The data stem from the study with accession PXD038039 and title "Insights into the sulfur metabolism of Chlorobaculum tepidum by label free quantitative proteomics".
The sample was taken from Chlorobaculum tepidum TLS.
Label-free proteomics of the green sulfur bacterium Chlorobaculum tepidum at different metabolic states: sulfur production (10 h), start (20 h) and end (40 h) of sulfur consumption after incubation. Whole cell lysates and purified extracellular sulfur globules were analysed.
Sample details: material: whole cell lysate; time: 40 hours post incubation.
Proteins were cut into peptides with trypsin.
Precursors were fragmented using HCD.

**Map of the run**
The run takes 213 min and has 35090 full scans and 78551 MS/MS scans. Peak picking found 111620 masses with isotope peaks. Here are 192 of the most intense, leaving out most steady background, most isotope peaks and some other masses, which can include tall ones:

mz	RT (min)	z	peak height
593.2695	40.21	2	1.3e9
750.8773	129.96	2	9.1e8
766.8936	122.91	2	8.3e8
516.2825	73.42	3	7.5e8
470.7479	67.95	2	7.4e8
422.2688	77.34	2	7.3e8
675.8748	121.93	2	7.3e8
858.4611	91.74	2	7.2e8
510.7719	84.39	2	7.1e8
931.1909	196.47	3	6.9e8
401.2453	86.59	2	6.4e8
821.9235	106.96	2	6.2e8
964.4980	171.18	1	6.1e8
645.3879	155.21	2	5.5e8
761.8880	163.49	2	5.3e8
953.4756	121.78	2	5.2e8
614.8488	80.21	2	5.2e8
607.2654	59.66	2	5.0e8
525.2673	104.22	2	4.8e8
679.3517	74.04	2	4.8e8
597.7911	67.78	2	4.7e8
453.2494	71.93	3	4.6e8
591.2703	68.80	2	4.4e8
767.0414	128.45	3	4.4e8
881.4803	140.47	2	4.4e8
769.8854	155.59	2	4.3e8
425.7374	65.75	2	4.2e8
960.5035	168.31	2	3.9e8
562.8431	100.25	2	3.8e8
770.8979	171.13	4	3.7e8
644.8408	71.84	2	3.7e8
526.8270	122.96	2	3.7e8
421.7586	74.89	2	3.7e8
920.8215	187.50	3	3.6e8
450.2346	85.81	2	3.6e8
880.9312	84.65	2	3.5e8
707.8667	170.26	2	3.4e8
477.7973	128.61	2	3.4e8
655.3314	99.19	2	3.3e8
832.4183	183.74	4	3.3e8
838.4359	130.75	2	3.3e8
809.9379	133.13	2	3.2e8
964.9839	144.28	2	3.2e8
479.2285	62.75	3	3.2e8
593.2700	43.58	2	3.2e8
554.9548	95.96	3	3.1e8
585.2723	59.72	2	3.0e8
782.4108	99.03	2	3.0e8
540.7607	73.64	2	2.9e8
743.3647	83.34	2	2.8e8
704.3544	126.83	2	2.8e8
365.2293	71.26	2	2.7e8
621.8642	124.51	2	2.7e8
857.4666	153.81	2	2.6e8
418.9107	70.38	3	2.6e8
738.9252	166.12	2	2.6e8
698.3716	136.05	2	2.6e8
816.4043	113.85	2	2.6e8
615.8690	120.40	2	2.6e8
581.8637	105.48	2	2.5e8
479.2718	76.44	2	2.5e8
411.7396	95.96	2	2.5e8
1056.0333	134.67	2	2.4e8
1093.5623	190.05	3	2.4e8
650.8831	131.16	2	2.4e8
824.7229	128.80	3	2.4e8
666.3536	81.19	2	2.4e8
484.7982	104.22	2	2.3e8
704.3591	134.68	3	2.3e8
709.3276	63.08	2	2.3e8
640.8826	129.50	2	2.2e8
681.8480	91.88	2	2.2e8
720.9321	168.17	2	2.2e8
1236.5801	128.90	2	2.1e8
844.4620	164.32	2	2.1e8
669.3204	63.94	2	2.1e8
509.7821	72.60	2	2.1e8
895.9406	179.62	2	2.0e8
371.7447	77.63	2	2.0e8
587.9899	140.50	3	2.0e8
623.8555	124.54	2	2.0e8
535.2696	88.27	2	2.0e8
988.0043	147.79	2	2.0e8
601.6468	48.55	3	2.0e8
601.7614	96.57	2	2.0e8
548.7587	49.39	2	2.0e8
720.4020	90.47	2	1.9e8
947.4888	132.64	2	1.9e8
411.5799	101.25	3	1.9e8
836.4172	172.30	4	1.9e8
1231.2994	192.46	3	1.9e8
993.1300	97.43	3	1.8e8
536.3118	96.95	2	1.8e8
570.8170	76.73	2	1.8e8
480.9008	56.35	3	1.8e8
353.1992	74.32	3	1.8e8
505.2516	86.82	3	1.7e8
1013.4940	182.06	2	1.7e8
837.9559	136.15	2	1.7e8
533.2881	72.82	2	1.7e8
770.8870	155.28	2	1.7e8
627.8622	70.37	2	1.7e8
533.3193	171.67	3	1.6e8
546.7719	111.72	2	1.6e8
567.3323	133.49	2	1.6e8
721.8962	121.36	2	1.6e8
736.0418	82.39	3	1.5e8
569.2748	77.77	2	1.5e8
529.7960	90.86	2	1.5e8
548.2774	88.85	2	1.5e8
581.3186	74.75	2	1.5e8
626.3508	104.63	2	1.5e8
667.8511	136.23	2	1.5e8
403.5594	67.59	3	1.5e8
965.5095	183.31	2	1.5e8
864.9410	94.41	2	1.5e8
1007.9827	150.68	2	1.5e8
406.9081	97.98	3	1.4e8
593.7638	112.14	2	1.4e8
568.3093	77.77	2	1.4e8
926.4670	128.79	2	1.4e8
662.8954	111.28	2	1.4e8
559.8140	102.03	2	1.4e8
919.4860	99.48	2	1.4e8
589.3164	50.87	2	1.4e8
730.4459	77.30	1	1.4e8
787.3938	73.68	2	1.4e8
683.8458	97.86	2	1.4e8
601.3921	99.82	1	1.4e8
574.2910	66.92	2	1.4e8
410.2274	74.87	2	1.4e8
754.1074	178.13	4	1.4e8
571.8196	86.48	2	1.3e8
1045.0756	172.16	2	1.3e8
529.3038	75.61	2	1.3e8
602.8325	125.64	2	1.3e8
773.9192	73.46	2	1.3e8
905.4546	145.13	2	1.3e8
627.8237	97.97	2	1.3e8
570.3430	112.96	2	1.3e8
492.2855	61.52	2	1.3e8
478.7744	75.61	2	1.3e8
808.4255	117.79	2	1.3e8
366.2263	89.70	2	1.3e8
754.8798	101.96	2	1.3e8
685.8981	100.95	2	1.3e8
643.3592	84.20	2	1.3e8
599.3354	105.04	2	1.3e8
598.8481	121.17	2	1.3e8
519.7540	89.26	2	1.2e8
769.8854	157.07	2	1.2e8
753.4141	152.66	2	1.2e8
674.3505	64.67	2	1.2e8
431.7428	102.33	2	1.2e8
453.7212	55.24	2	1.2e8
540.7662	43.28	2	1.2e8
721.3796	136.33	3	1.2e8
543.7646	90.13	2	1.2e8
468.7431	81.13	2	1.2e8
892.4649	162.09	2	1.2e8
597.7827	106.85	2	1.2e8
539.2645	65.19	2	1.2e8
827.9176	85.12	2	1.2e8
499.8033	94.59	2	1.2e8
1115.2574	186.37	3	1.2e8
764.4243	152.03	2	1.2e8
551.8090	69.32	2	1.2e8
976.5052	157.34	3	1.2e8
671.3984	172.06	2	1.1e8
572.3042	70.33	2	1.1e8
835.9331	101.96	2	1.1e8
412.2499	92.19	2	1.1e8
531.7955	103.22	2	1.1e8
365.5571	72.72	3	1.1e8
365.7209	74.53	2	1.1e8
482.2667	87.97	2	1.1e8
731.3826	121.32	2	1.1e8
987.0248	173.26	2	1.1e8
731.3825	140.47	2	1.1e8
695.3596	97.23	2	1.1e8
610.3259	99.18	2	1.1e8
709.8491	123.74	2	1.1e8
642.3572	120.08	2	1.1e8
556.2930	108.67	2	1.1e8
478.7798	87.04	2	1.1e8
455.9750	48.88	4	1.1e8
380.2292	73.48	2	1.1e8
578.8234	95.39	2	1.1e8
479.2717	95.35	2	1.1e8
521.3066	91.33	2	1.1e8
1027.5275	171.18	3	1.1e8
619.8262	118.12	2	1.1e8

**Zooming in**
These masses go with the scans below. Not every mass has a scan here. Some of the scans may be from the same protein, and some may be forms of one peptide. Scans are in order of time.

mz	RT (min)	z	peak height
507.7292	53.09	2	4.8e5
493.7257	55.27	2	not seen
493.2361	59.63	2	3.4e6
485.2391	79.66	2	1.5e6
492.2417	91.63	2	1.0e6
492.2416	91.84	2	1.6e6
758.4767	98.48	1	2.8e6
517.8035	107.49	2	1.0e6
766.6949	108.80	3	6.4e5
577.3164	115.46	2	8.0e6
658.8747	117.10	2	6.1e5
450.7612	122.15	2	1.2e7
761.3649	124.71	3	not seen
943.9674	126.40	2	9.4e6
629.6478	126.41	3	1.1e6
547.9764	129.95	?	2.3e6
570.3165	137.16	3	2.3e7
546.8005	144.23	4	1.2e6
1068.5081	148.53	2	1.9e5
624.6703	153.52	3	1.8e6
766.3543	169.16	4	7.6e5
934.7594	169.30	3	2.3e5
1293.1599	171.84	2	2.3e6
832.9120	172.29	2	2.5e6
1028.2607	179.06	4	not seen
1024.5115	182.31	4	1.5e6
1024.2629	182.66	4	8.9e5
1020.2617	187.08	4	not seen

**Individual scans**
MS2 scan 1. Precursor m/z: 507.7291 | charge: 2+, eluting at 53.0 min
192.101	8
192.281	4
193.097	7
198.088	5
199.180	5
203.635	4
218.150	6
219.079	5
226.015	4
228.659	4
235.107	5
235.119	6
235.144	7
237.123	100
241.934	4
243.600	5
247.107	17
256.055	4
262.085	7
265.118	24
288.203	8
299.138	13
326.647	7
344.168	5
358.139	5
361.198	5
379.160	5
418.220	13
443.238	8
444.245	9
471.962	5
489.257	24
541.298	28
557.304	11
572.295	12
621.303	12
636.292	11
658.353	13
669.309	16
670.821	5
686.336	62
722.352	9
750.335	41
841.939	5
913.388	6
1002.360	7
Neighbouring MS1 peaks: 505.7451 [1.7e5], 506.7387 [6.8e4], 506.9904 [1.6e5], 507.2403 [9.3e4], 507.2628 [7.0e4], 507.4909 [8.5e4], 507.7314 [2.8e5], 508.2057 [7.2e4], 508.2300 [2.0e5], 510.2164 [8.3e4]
Peak identities: 361.198 is y2+, 418.220 is y3+, 489.257 is y4+, 636.292 is y5+, 750.335 is y6+, 265.118 is b2+, 379.160 is b3+, 344.168 is y2-NH3+, 572.295 is y5-CH4SO+, 686.336 is y6-CH4SO+, 247.107 is b2-H2O+, 237.123 is a2+, 219.079 is internal M[Oxidation]A, 262.085 is internal NM[Oxidation]
Assignment: TYNM[Oxidation]AGWR
Est. probability: 0.99
From: Aspartate aminotransferase (aspC-1, Q8KD15)

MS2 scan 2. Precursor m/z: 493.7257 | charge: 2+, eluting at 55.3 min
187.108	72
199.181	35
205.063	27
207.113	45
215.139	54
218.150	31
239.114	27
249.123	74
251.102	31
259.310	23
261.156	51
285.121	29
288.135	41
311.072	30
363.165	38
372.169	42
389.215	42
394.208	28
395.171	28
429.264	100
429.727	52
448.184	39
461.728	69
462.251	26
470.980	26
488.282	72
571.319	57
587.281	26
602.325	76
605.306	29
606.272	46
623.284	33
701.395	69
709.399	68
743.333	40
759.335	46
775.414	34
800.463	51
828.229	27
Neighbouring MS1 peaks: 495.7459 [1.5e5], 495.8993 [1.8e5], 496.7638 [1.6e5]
Peak identities: 218.150 is y2+, 389.215 is y4+, 488.282 is y5+, 205.063 is b2+, 571.319 is y6-CH4SO+, 775.414 is y8-CH4SO+, 288.135 is b3-CH4SO+, 461.728 is precursor-CH4SO++
Assignment: M[Oxidation]GFM[Oxidation]VGNAK
Est. probability: 0.90
From: Aspartate aminotransferase (aspC-1, Q8KD15)

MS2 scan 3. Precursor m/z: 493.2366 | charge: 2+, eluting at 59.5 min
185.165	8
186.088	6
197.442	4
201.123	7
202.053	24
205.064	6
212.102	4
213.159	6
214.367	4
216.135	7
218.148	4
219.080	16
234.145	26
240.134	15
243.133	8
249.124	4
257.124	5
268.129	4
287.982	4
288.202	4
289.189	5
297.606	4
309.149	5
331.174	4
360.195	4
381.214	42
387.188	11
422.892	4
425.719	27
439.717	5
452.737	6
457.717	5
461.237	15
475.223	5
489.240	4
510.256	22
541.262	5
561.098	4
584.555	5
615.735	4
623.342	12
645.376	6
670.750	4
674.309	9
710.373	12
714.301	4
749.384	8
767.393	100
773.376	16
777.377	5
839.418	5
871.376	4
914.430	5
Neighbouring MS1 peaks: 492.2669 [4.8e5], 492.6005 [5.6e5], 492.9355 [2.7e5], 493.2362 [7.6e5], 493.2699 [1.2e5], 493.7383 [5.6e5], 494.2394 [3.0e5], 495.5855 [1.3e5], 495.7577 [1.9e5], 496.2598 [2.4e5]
Peak identities: 234.145 is y2+, 381.214 is y3+, 510.256 is y4+, 623.342 is y5+, 710.373 is y6+, 767.393 is y7+, 914.430 is y8+, 457.717 is y8++, 219.080 is b2+, 216.135 is y2-H2O+, 749.384 is y7-H2O+, 425.719 is y8-CH4SO++, 212.102 is b3-CH4SO+, 541.262 is b6-CH4SO+, 461.237 is precursor-CH4SO++, 201.123 is internal SL, 205.064 is internal M[Oxidation]G, 243.133 is internal LE, 387.188 is internal GSLE
Assignment: AM[Oxidation]GSLEFSK
Est. probability: 0.99
From: Aspartate aminotransferase (aspC-1, Q8KD15)

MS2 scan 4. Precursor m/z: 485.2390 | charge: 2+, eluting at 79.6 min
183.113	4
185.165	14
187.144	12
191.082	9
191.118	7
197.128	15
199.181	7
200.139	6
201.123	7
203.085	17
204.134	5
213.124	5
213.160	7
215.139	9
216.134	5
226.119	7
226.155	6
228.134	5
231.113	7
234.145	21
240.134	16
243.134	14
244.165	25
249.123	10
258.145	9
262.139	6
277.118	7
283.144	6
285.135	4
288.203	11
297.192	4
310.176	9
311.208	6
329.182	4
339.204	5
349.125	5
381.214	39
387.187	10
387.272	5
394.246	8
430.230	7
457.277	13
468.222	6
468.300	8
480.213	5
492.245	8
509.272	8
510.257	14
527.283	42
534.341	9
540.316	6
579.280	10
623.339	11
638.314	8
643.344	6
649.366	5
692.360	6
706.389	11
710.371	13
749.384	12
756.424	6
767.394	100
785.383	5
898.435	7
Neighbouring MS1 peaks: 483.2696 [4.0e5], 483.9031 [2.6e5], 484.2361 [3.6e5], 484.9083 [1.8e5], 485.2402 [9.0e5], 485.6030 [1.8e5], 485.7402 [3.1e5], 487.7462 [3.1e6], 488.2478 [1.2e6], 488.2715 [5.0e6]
Against scan 3, this peptide measures about 16.00 Da lighter. The peaks in common include scan 3's y2+, y3+, y4+, y5+, y6+ and y7+. Moved by the same mass: scan 3's b2+ to 203.085, y8+ to 898.435.
Peak identities: 234.145 is y2+, 381.214 is y3+, 510.257 is y4+, 623.339 is y5+, 710.371 is y6+, 767.394 is y7+, 898.435 is y8+, 203.085 is b2+, 216.134 is y2-H2O+, 492.245 is y4-H2O+, 692.360 is y6-H2O+, 749.384 is y7-H2O+, 240.134 is internal GSL-H2O, 258.145 is internal GSL, 387.187 is internal GSLE
Assignment: AMGSLEFSK
Est. probability: 0.99
From: Aspartate aminotransferase (aspC-1, Q8KD15)

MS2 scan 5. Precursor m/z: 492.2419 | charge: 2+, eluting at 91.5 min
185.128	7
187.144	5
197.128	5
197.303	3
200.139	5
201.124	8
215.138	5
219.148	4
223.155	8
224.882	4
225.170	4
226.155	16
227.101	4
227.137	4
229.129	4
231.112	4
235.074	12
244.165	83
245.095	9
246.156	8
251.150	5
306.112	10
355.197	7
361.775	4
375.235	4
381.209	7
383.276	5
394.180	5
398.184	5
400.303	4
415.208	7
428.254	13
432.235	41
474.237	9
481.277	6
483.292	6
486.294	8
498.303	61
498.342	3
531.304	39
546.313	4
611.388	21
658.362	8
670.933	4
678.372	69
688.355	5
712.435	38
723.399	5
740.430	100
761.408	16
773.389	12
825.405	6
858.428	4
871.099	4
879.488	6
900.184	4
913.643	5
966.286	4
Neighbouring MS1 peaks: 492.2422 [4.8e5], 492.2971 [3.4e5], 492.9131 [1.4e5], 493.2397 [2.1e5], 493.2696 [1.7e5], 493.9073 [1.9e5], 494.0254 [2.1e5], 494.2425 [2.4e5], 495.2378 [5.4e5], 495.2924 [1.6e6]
Peak identities: 246.156 is y2+, 432.235 is y3+, 531.304 is y4+, 678.372 is y5+, 825.405 is y6+, 306.112 is b3+, 229.129 is y2-NH3+, 415.208 is y3-NH3+, 761.408 is y6-CH4SO+, 394.180 is internal M[Oxidation]FV
Assignment: ASM[Oxidation]FVWAR
Est. probability: 0.99
From: Aspartate aminotransferase (aspC-1, Q8KD15)
Probable second peptide in the scan: RILDIEPK, 2+, precursor 492.30. Ions: 244.165 is y2+, 383.276 is b3+, 486.294 is y4+, 498.303 is b4+, 611.388 is b5+, 740.430 is b6+

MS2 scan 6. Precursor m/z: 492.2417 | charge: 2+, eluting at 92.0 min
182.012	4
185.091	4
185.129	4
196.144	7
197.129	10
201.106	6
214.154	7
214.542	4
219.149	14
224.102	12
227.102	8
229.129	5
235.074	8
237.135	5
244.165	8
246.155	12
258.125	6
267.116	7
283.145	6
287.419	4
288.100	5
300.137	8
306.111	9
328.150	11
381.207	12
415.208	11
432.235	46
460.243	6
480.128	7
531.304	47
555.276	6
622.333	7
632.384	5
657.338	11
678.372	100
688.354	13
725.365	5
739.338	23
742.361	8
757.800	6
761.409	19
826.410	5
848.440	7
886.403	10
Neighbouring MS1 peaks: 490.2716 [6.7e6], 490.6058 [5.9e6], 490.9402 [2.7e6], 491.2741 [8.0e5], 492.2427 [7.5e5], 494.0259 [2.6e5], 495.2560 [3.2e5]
Same precursor as scan 5. Shared peaks include that scan's b3+, y2+, y3+, y4+ and y5+.
Peak identities: 246.155 is y2+, 432.235 is y3+, 531.304 is y4+, 678.372 is y5+, 306.111 is b3+, 229.129 is y2-NH3+, 415.208 is y3-NH3+, 761.409 is y6-CH4SO+, 848.440 is y7-CH4SO+, 288.100 is b3-H2O+, 460.243 is precursor-CH4SO++, 235.074 is internal SM[Oxidation], 258.125 is internal WA
Assignment: ASM[Oxidation]FVWAR
Est. probability: 0.99
From: Aspartate aminotransferase (aspC-1, Q8KD15)

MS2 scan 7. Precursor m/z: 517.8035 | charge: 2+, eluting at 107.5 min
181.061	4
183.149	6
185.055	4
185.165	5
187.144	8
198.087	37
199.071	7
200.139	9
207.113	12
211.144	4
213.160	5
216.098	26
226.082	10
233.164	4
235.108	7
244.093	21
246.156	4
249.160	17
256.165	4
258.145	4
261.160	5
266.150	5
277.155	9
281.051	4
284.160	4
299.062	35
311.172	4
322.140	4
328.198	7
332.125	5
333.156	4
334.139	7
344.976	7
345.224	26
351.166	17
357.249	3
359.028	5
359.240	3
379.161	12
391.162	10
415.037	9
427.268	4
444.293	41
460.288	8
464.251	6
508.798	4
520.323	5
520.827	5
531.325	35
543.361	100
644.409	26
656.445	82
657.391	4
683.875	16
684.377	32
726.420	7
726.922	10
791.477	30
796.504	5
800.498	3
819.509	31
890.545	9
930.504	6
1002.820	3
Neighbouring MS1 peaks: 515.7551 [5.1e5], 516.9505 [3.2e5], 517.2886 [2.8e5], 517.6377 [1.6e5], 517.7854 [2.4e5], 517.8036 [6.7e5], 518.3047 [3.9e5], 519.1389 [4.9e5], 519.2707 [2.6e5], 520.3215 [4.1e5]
Peak identities: 345.224 is y3+, 444.293 is y4+, 543.361 is y5+, 656.445 is y6+, 819.509 is y7+, 890.545 is y8+, 216.098 is b3+, 379.161 is b4+, 328.198 is y3-NH3+, 427.268 is y4-NH3+, 198.087 is b3-H2O+, 351.166 is a4+, 508.798 is precursor-H2O++, 185.165 is internal IV-CO, 207.113 is internal AY-CO, 213.160 is internal IV, 235.108 is internal AY, 249.160 is internal YI-CO, 256.165 is internal VVG, 277.155 is internal YI, 322.140 is internal SAY
Assignment: GSAYIVVGLR
Est. probability: 0.99
From: Cell division protein FtsA (ftsA, Q8KGD7)
Probable second peptide in the scan: NEFLATIAR, 2+, precursor 517.78. Ions: 244.093 is b2+, 246.156 is y2+, 359.240 is y3+, 391.162 is b3+, 460.288 is y4+, 531.325 is y5+, 644.409 is y6+, 791.477 is y7+

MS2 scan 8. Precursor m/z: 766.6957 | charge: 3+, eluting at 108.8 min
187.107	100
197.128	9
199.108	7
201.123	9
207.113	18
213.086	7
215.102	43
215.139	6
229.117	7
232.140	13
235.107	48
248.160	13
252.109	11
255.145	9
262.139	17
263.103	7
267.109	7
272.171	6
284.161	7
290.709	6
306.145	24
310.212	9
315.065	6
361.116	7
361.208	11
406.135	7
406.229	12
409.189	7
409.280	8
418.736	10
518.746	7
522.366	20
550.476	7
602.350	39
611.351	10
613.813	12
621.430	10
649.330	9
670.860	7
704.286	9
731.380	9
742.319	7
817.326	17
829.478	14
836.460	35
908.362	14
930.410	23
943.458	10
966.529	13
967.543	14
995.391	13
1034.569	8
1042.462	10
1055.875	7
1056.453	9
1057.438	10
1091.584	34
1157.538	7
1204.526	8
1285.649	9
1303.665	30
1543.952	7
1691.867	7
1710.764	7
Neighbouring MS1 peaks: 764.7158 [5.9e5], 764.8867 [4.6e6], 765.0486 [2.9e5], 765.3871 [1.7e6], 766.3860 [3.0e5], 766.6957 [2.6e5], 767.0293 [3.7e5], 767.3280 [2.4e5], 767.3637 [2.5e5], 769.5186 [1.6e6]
Peak identities: 262.139 is y2+, 361.208 is y3+, 611.351 is y5+, 836.460 is y7+, 418.736 is y7++, 1034.569 is y9+, 1091.584 is y10+, 1303.665 is y12+, 215.102 is b2+, 1285.649 is y12-H2O+, 187.107 is a2+
Assignment: DVIDFSM[Oxidation]GNPDGPTPQHIVDK
Est. probability: 0.90
From: Aspartate aminotransferase (aspC-1, Q8KD15)

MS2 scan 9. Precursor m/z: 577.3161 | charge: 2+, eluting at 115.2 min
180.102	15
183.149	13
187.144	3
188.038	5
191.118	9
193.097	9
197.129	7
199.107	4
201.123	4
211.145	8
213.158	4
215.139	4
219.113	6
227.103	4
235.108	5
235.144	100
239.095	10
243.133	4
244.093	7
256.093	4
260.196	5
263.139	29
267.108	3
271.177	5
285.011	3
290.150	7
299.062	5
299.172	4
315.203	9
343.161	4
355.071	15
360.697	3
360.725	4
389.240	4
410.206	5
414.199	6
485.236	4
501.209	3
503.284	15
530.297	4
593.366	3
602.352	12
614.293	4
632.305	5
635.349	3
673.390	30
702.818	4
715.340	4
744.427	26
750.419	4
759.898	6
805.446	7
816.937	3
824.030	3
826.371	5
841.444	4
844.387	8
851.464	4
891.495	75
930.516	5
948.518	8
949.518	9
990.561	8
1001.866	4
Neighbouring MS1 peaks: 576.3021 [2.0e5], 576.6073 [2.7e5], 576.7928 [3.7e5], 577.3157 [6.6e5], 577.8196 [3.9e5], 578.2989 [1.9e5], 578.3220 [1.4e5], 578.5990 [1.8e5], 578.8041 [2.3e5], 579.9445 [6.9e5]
Peak identities: 260.196 is y2+, 389.240 is y3+, 503.284 is y4+, 602.352 is y5+, 673.390 is y6+, 744.427 is y7+, 891.495 is y8+, 990.561 is y9+, 263.139 is b2+, 410.206 is b3+, 235.144 is a2+, 191.118 is internal FA-CO, 215.139 is internal EL-CO, 219.113 is internal FA, 243.133 is internal EL, 244.093 is internal NE, 290.150 is internal FAA, 343.161 is internal VNE, 414.199 is internal AVNE
Assignment: YVFAAVNELK
Est. probability: 0.99
From: Aspartate aminotransferase (aspC-1, Q8KD15)

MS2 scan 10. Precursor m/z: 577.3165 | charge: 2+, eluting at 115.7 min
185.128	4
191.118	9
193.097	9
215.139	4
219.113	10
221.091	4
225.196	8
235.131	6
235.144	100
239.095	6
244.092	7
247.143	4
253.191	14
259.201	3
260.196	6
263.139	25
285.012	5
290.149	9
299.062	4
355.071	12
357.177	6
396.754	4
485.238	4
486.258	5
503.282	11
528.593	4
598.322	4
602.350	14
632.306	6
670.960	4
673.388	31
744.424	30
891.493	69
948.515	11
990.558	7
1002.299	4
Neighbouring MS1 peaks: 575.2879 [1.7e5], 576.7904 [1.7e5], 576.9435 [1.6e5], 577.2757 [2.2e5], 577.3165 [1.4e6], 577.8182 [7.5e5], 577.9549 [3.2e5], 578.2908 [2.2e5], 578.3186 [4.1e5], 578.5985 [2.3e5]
The same precursor as scan 9. Recurring here: scan 9's b2+, y2+, y4+, y5+, y6+, y7+, y8+ and y9+.
Peak identities: 260.196 is y2+, 503.282 is y4+, 602.350 is y5+, 673.388 is y6+, 744.424 is y7+, 891.493 is y8+, 990.558 is y9+, 263.139 is b2+, 486.258 is y4-NH3+, 235.144 is a2+, 191.118 is internal FA-CO, 219.113 is internal FA, 244.092 is internal NE, 247.143 is internal VF, 290.149 is internal FAA, 357.177 is internal NEL
Assignment: YVFAAVNELK
Est. probability: 0.99
From: Aspartate aminotransferase (aspC-1, Q8KD15)

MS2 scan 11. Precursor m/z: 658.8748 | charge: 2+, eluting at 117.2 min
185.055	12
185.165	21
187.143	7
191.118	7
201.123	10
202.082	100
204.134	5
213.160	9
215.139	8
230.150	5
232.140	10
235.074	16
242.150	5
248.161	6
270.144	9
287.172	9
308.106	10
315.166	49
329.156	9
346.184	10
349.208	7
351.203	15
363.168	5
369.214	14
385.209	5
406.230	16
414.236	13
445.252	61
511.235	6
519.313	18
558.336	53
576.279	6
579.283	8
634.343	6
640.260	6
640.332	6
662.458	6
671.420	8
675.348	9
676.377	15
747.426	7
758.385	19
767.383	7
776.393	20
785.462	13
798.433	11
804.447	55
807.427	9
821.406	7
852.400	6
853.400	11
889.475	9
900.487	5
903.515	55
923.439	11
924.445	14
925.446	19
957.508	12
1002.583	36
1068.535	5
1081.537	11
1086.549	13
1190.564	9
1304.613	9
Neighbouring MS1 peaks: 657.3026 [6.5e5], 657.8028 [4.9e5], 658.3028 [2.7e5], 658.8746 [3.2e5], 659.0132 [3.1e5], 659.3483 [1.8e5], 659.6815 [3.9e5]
Peak identities: 248.161 is y2+, 349.208 is y3+, 406.230 is y4+, 519.313 is y5+, 634.343 is y6+, 747.426 is y7+, 804.447 is y8+, 903.515 is y9+, 1002.583 is y10+, 558.336 is y11++, 202.082 is b2+, 315.166 is b3+, 414.236 is b4+, 798.433 is b8+, 230.150 is y2-H2O+, 185.055 is b2-NH3+, 287.172 is a3+, 185.165 is internal IV-CO, 213.160 is internal IV, 385.209 is internal VGLD
Assignment: SNIVVGLDIGTTK
Est. probability: 0.99
From: Cell division protein FtsA (ftsA, Q8KGD7)
Probable second peptide in the scan: KFNGEVTIEGDNLIVNGR, 3+, precursor 659.01. Ions: 232.140 is y2+, 346.184 is y3+, 445.252 is y4+, 576.279 is b5+, 671.420 is y6+, 675.348 is b6+, 776.393 is b7+, 785.462 is y7+, 889.475 is b8+, 900.487 is y8+, 957.508 is y9+, 1086.549 is y10+, 1190.564 is b11+, 1304.613 is b12+

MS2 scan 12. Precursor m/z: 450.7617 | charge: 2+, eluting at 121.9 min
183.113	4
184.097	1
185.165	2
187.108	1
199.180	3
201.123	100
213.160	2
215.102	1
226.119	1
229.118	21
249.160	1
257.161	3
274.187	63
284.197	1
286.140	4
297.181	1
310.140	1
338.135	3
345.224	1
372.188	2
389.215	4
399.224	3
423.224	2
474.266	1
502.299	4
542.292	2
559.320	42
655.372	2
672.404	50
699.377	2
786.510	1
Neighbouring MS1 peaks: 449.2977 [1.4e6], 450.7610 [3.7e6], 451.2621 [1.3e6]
Peak identities: 274.187 is y2+, 389.215 is y3+, 502.299 is y4+, 559.320 is y5+, 672.404 is y6+, 229.118 is b2+, 399.224 is b4+, 257.161 is y2-NH3+, 372.188 is y3-NH3+, 542.292 is y5-NH3+, 655.372 is y6-NH3+, 201.123 is a2+, 187.108 is internal DV-CO, 215.102 is internal DV, 284.197 is internal ILG, 286.140 is internal GLD
Assignment: DILGLDVR
Est. probability: 0.99
From: Cell division protein FtsA (ftsA, Q8KGD7)

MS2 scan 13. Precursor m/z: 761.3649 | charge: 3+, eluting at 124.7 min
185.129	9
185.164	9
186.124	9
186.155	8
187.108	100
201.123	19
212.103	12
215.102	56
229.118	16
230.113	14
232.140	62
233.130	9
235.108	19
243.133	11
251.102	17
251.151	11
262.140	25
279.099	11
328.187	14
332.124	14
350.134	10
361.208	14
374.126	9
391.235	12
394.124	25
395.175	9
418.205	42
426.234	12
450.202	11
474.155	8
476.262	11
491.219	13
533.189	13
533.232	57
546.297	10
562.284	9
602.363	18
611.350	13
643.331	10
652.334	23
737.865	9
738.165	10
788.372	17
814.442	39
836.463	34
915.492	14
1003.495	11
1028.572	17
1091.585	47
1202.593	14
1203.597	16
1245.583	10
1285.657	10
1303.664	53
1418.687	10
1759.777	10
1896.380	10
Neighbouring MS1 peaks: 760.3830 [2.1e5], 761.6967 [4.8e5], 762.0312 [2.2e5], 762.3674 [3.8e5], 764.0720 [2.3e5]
Against scan 8, the neutral mass is about 15.99 Da lighter. Shared peaks include that scan's b2+, y2+, y3+, y5+, y7+, y10+ and y12+.
Peak identities: 262.140 is y2+, 361.208 is y3+, 611.350 is y5+, 836.463 is y7+, 1091.585 is y10+, 546.297 is y10++, 1303.664 is y12+, 652.334 is y12++, 737.865 is y14++, 215.102 is b2+, 328.187 is b3+, 1285.657 is y12-H2O+, 643.331 is y12-H2O++, 187.108 is a2+, 332.124 is internal DFS-H2O, 350.134 is internal DFS, 476.262 is internal PQHI
Assignment: DVIDFSMGNPDGPTPQHIVDK
Est. probability: 0.90
From: Aspartate aminotransferase (aspC-1, Q8KD15)

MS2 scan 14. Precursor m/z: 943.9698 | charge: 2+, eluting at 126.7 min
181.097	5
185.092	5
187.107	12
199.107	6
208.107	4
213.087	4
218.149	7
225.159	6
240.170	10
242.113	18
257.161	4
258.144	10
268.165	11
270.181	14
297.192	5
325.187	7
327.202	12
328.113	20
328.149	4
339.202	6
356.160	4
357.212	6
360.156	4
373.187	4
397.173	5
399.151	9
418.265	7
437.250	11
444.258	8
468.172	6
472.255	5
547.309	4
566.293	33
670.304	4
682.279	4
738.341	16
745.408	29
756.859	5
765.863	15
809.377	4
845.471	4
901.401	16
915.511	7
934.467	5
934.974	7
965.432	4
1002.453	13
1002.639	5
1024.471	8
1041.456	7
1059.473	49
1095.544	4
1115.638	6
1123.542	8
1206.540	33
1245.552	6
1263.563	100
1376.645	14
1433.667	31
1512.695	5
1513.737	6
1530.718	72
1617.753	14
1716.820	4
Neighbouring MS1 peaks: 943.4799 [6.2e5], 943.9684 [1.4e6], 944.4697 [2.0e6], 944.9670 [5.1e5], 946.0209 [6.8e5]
Peak identities: 437.250 is y3+, 566.293 is y4+, 738.341 is y6+, 901.401 is y7+, 1002.453 is y8+, 1059.473 is y9+, 1206.540 is y10+, 1263.563 is y11+, 1376.645 is y12+, 1433.667 is y13+, 1530.718 is y14+, 765.863 is y14++, 1617.753 is y15+, 809.377 is y15++, 1716.820 is y16+, 270.181 is b3+, 357.212 is b4+, 257.161 is y2-NH3+, 1041.456 is y9-H2O+, 1245.552 is y11-H2O+, 756.859 is y14-H2O++, 339.202 is b4-H2O+, 185.092 is internal SP, 187.107 is internal VS, 242.113 is internal SPG, 258.144 is internal AVS, 268.165 is internal PGI, 325.187 is internal PGIG, 472.255 is internal PGIGF
Assignment: VAVSPGIGFGTYGDEYVR
Est. probability: 0.99
From: Aspartate aminotransferase (aspC-1, Q8KD15)

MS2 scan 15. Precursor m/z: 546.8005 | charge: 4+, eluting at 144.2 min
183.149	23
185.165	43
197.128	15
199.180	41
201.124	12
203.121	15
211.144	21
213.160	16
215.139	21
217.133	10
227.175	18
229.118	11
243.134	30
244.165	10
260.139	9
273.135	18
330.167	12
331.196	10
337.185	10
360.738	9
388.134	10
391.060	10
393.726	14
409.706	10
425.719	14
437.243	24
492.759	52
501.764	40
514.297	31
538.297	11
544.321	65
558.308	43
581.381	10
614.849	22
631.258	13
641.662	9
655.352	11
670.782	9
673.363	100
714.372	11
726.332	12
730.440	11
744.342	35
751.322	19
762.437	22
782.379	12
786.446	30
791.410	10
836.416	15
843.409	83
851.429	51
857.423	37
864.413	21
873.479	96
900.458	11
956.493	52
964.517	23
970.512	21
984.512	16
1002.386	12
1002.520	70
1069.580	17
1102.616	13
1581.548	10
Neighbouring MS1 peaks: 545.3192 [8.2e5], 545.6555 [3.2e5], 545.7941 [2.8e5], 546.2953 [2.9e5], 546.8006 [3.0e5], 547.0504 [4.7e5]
Peak identities: 331.196 is y3+, 544.321 is y5+, 673.363 is y6+, 337.185 is y6++, 786.446 is y7+, 393.726 is y7++, 873.479 is y8+, 437.243 is y8++, 1002.520 is y9+, 501.764 is y9++, 558.308 is y10++, 614.849 is y11++, 213.160 is b2+, 714.372 is b6+, 843.409 is b7+, 956.493 is b8+, 1069.580 is b9+, 655.352 is y6-H2O+, 984.512 is y9-H2O+, 492.759 is y9-H2O++, 185.165 is a2+, 199.180 is internal IL-CO, 201.124 is internal SI, 215.139 is internal EI-CO, 227.175 is internal IL, 229.118 is internal LD, 243.134 is internal EI, 330.167 is internal IES, 388.134 is internal EEE
Assignment: VLDKEEEILIESIEGRPSK
Est. probability: 0.99
From: Cell division protein FtsA (ftsA, Q8KGD7)

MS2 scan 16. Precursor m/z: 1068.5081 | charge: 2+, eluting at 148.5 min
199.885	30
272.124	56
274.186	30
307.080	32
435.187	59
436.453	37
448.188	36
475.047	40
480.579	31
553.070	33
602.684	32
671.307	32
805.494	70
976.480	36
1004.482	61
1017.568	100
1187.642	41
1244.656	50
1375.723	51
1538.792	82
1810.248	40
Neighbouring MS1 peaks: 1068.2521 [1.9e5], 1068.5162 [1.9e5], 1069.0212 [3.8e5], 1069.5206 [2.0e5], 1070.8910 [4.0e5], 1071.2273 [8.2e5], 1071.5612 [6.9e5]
Peak identities: no ion series assigned
Assignment: unassigned

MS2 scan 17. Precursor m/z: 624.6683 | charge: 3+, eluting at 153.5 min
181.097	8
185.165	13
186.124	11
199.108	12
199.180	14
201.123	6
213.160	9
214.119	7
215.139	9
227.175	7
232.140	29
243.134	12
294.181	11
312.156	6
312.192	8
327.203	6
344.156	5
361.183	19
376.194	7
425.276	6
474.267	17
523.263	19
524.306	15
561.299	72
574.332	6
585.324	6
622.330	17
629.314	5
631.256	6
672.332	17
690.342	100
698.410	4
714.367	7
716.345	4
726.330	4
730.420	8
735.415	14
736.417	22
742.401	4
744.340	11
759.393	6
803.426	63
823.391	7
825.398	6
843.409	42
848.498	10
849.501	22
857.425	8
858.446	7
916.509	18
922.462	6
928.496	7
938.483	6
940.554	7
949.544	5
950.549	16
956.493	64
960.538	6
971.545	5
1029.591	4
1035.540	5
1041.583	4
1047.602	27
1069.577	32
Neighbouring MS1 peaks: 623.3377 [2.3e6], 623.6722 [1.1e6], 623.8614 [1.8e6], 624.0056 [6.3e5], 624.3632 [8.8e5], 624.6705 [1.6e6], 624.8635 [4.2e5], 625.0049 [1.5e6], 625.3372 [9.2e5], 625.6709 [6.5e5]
Relative to scan 15, the neutral mass is about 312.19 Da lighter. The peaks in common include that scan's b2+, b6+, b7+, b8+ and b9+. Shifted by that mass: scan 15's y6+ to 361.183 (y3+ here), y7+ to 474.267 (y4+ here), y8+ to 561.299 (y5+ here), y9+ to 690.342 (y6+ here).
Peak identities: 232.140 is y2+, 361.183 is y3+, 181.097 is y3++, 474.267 is y4+, 561.299 is y5+, 690.342 is y6+, 803.426 is y7+, 916.509 is y8+, 1029.591 is y9+, 213.160 is b2+, 585.324 is b5+, 714.367 is b6+, 843.409 is b7+, 956.493 is b8+, 1069.577 is b9+, 344.156 is y3-NH3+, 672.332 is y6-H2O+, 825.398 is b7-H2O+, 938.483 is b8-H2O+, 185.165 is a2+, 928.496 is a8+, 1041.583 is a9+, 199.180 is internal IL-CO, 201.123 is internal SI, 215.139 is internal EI-CO, 227.175 is internal IL, 243.134 is internal EI
Assignment: VLDKEEEILIESIEGR
Est. probability: 0.99
From: Cell division protein FtsA (ftsA, Q8KGD7)

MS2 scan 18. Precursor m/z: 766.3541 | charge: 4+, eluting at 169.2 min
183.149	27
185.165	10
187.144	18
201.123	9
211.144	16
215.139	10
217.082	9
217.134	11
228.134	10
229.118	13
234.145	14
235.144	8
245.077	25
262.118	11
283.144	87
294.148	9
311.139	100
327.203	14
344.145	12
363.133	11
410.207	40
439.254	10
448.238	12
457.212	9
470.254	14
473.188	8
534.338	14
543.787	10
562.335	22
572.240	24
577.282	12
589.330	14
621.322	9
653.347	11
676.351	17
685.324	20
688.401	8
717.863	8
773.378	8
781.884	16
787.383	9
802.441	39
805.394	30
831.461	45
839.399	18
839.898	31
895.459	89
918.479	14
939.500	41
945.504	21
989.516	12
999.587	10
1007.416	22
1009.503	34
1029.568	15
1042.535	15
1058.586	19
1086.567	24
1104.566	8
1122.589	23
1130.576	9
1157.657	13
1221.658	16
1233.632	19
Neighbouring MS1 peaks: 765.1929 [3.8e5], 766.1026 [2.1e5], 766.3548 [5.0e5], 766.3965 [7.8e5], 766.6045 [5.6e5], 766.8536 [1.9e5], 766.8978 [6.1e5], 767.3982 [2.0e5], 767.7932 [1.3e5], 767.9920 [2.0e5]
Peak identities: 589.330 is y5+, 688.401 is y6+, 802.441 is y7+, 939.500 is y8+, 470.254 is y8++, 1086.567 is y9+, 543.787 is y9++, 1233.632 is y10+, 781.884 is y13++, 839.399 is y14++, 1007.416 is b8+, 773.378 is y13-NH3++, 839.898 is y14++ isotope
Assignment: MKLEM[Oxidation]NEDYTLDEEAFFHNVETALR picked at isotope +1
Est. probability: 0.55
Competing matches: M[Oxidation]KLEMNEDYTLDEEAFFHNVETALR picked at isotope +1 0.35
From: Aspartate aminotransferase (aspC-1, Q8KD15)

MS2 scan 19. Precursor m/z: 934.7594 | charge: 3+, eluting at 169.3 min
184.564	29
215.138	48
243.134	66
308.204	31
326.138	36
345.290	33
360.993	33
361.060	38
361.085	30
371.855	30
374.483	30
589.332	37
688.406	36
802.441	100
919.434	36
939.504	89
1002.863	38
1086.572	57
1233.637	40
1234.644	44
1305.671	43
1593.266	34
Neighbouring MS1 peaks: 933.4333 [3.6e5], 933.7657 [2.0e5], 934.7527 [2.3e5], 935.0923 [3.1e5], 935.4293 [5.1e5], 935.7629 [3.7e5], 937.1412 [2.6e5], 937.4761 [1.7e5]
Peak identities: 589.332 is y5+, 688.406 is y6+, 802.441 is y7+, 939.504 is y8+, 1086.572 is y9+, 1233.637 is y10+, 243.134 is b2+, 215.138 is a2+, 1234.644 is y10+ isotope
Assignment: LEM[Oxidation]NEDYTLDEEAFFHNVETALR
Est. probability: 0.90
From: Aspartate aminotransferase (aspC-1, Q8KD15)

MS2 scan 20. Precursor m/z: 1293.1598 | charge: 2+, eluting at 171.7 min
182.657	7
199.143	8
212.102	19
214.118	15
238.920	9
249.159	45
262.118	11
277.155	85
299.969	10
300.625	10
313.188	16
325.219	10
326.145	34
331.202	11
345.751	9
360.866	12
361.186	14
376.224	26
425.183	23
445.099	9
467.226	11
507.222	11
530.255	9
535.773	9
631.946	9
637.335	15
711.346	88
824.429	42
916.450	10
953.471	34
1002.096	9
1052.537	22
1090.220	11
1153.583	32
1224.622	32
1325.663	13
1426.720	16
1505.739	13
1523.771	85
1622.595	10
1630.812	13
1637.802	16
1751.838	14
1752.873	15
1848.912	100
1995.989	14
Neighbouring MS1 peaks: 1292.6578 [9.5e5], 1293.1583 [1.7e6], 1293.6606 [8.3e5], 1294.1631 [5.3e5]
Peak identities: 467.226 is y3+, 711.346 is y5+, 824.429 is y6+, 953.471 is y7+, 1052.537 is y8+, 1153.583 is y9+, 1224.622 is y10+, 1325.663 is y11+, 1426.720 is y12+, 1523.771 is y13+, 1637.802 is y14+, 1751.838 is y15+, 1848.912 is y16+, 1995.989 is y17+, 277.155 is b2+, 376.224 is b3+, 916.450 is y16-NH3++, 249.159 is a2+, 199.143 is internal VV, 212.102 is internal PN, 214.118 is internal VN, 262.118 is internal NF, 313.188 is internal VVN, 326.145 is internal PNN, 361.186 is internal VNF
Assignment: YLVVNFPNNPTTATVELPFYER picked at isotope +1
Est. probability: 0.98
From: Aspartate aminotransferase (aspC-1, Q8KD15)

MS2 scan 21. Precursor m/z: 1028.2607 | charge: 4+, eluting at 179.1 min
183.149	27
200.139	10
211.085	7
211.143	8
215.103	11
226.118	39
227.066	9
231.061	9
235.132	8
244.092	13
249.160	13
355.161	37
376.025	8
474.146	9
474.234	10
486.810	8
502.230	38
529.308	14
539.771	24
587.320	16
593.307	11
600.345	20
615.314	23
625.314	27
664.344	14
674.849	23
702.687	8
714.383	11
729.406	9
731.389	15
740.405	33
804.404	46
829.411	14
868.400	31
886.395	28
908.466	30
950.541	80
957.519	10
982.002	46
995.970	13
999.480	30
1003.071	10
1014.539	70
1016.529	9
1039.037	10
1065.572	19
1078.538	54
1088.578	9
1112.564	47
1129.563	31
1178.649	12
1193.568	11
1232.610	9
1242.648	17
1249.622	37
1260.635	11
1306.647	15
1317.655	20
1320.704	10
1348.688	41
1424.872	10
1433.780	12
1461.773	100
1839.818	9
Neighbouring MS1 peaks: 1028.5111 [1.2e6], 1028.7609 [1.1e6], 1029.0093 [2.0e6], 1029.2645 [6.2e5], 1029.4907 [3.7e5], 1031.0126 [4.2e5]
Peak identities: 593.307 is y5+, 664.344 is y6+, 868.400 is y8+, 1078.538 is y10+, 539.771 is y10++, 1193.568 is y11+, 1306.647 is y12+, 886.395 is b7+, 999.480 is b8+, 1112.564 is b9+, 1249.622 is b10+, 625.314 is b10++, 1348.688 is b11+, 674.849 is b11++, 1461.773 is b12+, 731.389 is b12++, 908.466 is b15++, 982.002 is b16++, 529.308 is y5-CH4SO+, 600.345 is y6-CH4SO+, 804.404 is y8-CH4SO+, 1014.539 is y10-CH4SO+, 1129.563 is y11-CH4SO+, 1242.648 is y12-CH4SO+, 249.160 is a2+, 1433.780 is a12+, 183.149 is internal IP-CO, 211.143 is internal IP, 215.103 is internal VD, 226.118 is internal PQ, 231.061 is internal DD, 244.092 is internal DQ, 355.161 is internal PQE, 474.146 is internal DDQD, 502.230 is internal PQEF, 615.314 is internal PQEFI, 714.383 is internal PQEFIV
Assignment: YLDIDHEIIHVIPQEFIVDDQDGVLDPIGM[Oxidation]AGTIM[Oxidation]R
Est. probability: 0.90
From: Cell division protein FtsA (ftsA, Q8KGD7)

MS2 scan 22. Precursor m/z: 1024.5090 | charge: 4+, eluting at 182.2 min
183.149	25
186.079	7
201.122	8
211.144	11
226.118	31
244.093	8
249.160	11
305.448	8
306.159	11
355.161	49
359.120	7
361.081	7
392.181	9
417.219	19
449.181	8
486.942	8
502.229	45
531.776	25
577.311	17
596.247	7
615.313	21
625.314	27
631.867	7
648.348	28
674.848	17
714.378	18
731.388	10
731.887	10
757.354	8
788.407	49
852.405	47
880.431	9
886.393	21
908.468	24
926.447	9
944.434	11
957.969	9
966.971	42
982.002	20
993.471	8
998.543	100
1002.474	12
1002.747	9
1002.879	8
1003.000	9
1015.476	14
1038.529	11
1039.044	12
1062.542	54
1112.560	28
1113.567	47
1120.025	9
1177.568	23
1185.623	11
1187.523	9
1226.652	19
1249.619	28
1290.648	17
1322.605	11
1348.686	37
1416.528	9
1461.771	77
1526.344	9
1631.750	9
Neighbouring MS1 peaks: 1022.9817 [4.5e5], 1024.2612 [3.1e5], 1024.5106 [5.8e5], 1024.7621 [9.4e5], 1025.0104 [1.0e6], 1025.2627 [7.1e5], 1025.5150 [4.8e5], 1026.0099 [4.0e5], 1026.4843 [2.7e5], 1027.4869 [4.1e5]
Peak identities: 306.159 is y2+, 577.311 is y5+, 648.348 is y6+, 852.405 is y8+, 1062.542 is y10+, 531.776 is y10++, 1177.568 is y11+, 1290.648 is y12+, 392.181 is b3+, 757.354 is b6+, 886.393 is b7+, 1112.560 is b9+, 1249.619 is b10+, 625.314 is b10++, 1348.686 is b11+, 674.848 is b11++, 1461.771 is b12+, 731.388 is b12++, 908.468 is b15++, 982.002 is b16++, 788.407 is y8-CH4SO+, 998.543 is y10-CH4SO+, 1113.567 is y11-CH4SO+, 1226.652 is y12-CH4SO+, 249.160 is a2+, 183.149 is internal IP-CO, 211.144 is internal IP, 226.118 is internal PQ, 244.093 is internal DQ, 355.161 is internal PQE, 359.120 is internal DDQ, 502.229 is internal PQEF, 615.313 is internal PQEFI, 714.378 is internal PQEFIV, 731.887 is b12++ isotope
Assignment: YLDIDHEIIHVIPQEFIVDDQDGVLDPIGM[Oxidation]AGTIMR picked at isotope +1
Est. probability: 0.65
Competing matches: YLDIDHEIIHVIPQEFIVDDQ[Deamidated]DGVLDPIGM[Oxidation]AGTIMR 0.25
From: Cell division protein FtsA (ftsA, Q8KGD7)

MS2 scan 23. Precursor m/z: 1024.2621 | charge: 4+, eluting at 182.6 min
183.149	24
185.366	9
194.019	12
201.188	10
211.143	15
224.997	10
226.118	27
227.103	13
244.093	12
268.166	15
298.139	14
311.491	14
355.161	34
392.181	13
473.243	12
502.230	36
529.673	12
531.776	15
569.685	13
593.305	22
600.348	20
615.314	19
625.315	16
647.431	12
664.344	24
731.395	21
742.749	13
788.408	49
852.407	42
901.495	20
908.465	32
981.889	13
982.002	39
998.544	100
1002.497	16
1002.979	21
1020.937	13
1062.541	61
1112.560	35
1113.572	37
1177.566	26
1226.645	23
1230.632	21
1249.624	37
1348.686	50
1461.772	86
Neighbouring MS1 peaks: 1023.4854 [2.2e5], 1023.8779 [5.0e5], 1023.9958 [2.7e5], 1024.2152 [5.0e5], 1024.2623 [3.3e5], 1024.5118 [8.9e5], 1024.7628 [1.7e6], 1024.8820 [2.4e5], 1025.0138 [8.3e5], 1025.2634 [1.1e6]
Compared with scan 21, this peptide measures about 15.99 Da lighter. Shared peaks include scan 21's b10++, b11+, b12+, b12++, b15++, b16++, y5+ and y6+. Shifted by that mass, divided by the ion's charge: that scan's y8+ to 852.407, y10+ to 1062.541, y10++ to 531.776, y11+ to 1177.566.
Peak identities: 593.305 is y5+, 664.344 is y6+, 852.407 is y8+, 1062.541 is y10+, 531.776 is y10++, 1177.566 is y11+, 392.181 is b3+, 1112.560 is b9+, 1249.624 is b10+, 625.315 is b10++, 1348.686 is b11+, 1461.772 is b12+, 731.395 is b12++, 908.465 is b15++, 982.002 is b16++, 600.348 is y6-CH4SO+, 788.408 is y8-CH4SO+, 901.495 is y9-CH4SO+, 998.544 is y10-CH4SO+, 1113.572 is y11-CH4SO+, 183.149 is internal IP-CO, 211.143 is internal IP, 226.118 is internal PQ, 244.093 is internal DQ, 268.166 is internal PIG, 355.161 is internal PQE, 502.230 is internal PQEF, 615.314 is internal PQEFI
Assignment: YLDIDHEIIHVIPQEFIVDDQDGVLDPIGMAGTIM[Oxidation]R
Est. probability: 0.90
From: Cell division protein FtsA (ftsA, Q8KGD7)

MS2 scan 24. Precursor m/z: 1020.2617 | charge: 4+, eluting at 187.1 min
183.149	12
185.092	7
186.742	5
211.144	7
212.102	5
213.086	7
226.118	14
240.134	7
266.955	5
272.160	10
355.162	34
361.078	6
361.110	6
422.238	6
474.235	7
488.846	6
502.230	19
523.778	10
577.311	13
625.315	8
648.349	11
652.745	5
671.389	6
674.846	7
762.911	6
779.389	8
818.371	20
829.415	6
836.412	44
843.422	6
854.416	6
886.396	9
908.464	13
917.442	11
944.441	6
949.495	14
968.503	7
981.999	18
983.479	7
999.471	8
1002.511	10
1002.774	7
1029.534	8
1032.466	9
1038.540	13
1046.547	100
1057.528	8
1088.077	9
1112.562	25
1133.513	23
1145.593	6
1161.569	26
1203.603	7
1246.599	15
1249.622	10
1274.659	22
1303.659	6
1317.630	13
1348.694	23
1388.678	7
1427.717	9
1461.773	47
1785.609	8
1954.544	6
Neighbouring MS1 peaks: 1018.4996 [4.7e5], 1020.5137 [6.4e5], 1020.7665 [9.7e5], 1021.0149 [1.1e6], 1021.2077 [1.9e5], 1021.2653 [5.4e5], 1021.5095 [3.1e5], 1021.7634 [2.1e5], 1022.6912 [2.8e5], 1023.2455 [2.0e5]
Relative to scan 23, this peptide measures about 16.00 Da lighter. Shared peaks include that scan's b9+, b10+, b10++, b11+, b12+, b15++ and b16++. Shifted by that mass, divided by the ion's charge: that scan's y5+ to 577.311, y6+ to 648.349, y8+ to 836.412, y10+ to 1046.547, y10++ to 523.778.
Peak identities: 577.311 is y5+, 648.349 is y6+, 779.389 is y7+, 836.412 is y8+, 949.495 is y9+, 1046.547 is y10+, 523.778 is y10++, 1161.569 is y11+, 1274.659 is y12+, 886.396 is b7+, 999.471 is b8+, 1112.562 is b9+, 1249.622 is b10+, 625.315 is b10++, 1348.694 is b11+, 674.846 is b11++, 1461.773 is b12+, 908.464 is b15++, 981.999 is b16++, 1038.540 is b17++, 1088.077 is b18++, 1145.593 is b19++, 183.149 is internal IP-CO, 185.092 is internal DP-CO, 211.144 is internal IP, 213.086 is internal DP, 226.118 is internal PQ, 272.160 is internal GTI, 355.162 is internal PQE, 502.230 is internal PQEF
Assignment: YLDIDHEIIHVIPQEFIVDDQDGVLDPIGMAGTIMR
Est. probability: 0.99
From: Cell division protein FtsA (ftsA, Q8KGD7)

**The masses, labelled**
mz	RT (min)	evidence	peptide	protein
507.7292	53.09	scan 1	TYNM[Oxidation]AGWR	aspC-1
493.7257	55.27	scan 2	M[Oxidation]GFM[Oxidation]VGNAK	aspC-1
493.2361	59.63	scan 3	AM[Oxidation]GSLEFSK	aspC-1
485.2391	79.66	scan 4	AMGSLEFSK	aspC-1
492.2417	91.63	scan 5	ASM[Oxidation]FVWAR	aspC-1
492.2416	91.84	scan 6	ASM[Oxidation]FVWAR	aspC-1
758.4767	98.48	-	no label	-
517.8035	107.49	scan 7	GSAYIVVGLR	ftsA
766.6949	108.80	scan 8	DVIDFSM[Oxidation]GNPDGPTPQHIVDK	aspC-1
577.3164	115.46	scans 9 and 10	YVFAAVNELK	aspC-1
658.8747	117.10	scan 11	SNIVVGLDIGTTK	ftsA
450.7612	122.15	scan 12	DILGLDVR	ftsA
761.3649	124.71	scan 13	DVIDFSMGNPDGPTPQHIVDK	aspC-1
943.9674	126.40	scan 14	VAVSPGIGFGTYGDEYVR	aspC-1
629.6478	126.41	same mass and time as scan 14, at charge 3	VAVSPGIGFGTYGDEYVR	aspC-1
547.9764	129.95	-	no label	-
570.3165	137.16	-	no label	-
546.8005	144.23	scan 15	VLDKEEEILIESIEGRPSK	ftsA
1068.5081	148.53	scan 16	no label	-
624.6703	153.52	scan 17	VLDKEEEILIESIEGR	ftsA
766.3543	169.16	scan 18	MKLEM[Oxidation]NEDYTLDEEAFFHNVETALR picked at isotope +1 (site uncertain)	aspC-1
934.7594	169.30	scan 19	LEM[Oxidation]NEDYTLDEEAFFHNVETALR	aspC-1
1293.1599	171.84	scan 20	YLVVNFPNNPTTATVELPFYER picked at isotope +1	aspC-1
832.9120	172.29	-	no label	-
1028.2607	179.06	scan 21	YLDIDHEIIHVIPQEFIVDDQDGVLDPIGM[Oxidation]AGTIM[Oxidation]R	ftsA
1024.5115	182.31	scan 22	YLDIDHEIIHVIPQEFIVDDQDGVLDPIGM[Oxidation]AGTIMR picked at isotope +1 (uncertain)	ftsA
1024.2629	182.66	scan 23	YLDIDHEIIHVIPQEFIVDDQDGVLDPIGMAGTIM[Oxidation]R	ftsA
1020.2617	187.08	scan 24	YLDIDHEIIHVIPQEFIVDDQDGVLDPIGMAGTIMR	ftsA

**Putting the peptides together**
- Scans 1, 2, 3, 4, 5, 6, 8, 9, 10, 13, 14, 18, 19 and 20: 10 peptides of Aspartate aminotransferase (aspC-1, Q8KD15). These scans cover residues 16-25, 34-54, 146-170, 178-199, 249-265, 330-337, 344-352 and 360-377 of its 404 residues.
- Scans 7, 11, 12, 15, 17, 21, 22, 23 and 24: 6 peptides of Cell division protein FtsA (ftsA, Q8KGD7). These scans cover residues 10-22, 126-171, 274-292 and 349-356 of its 447 residues.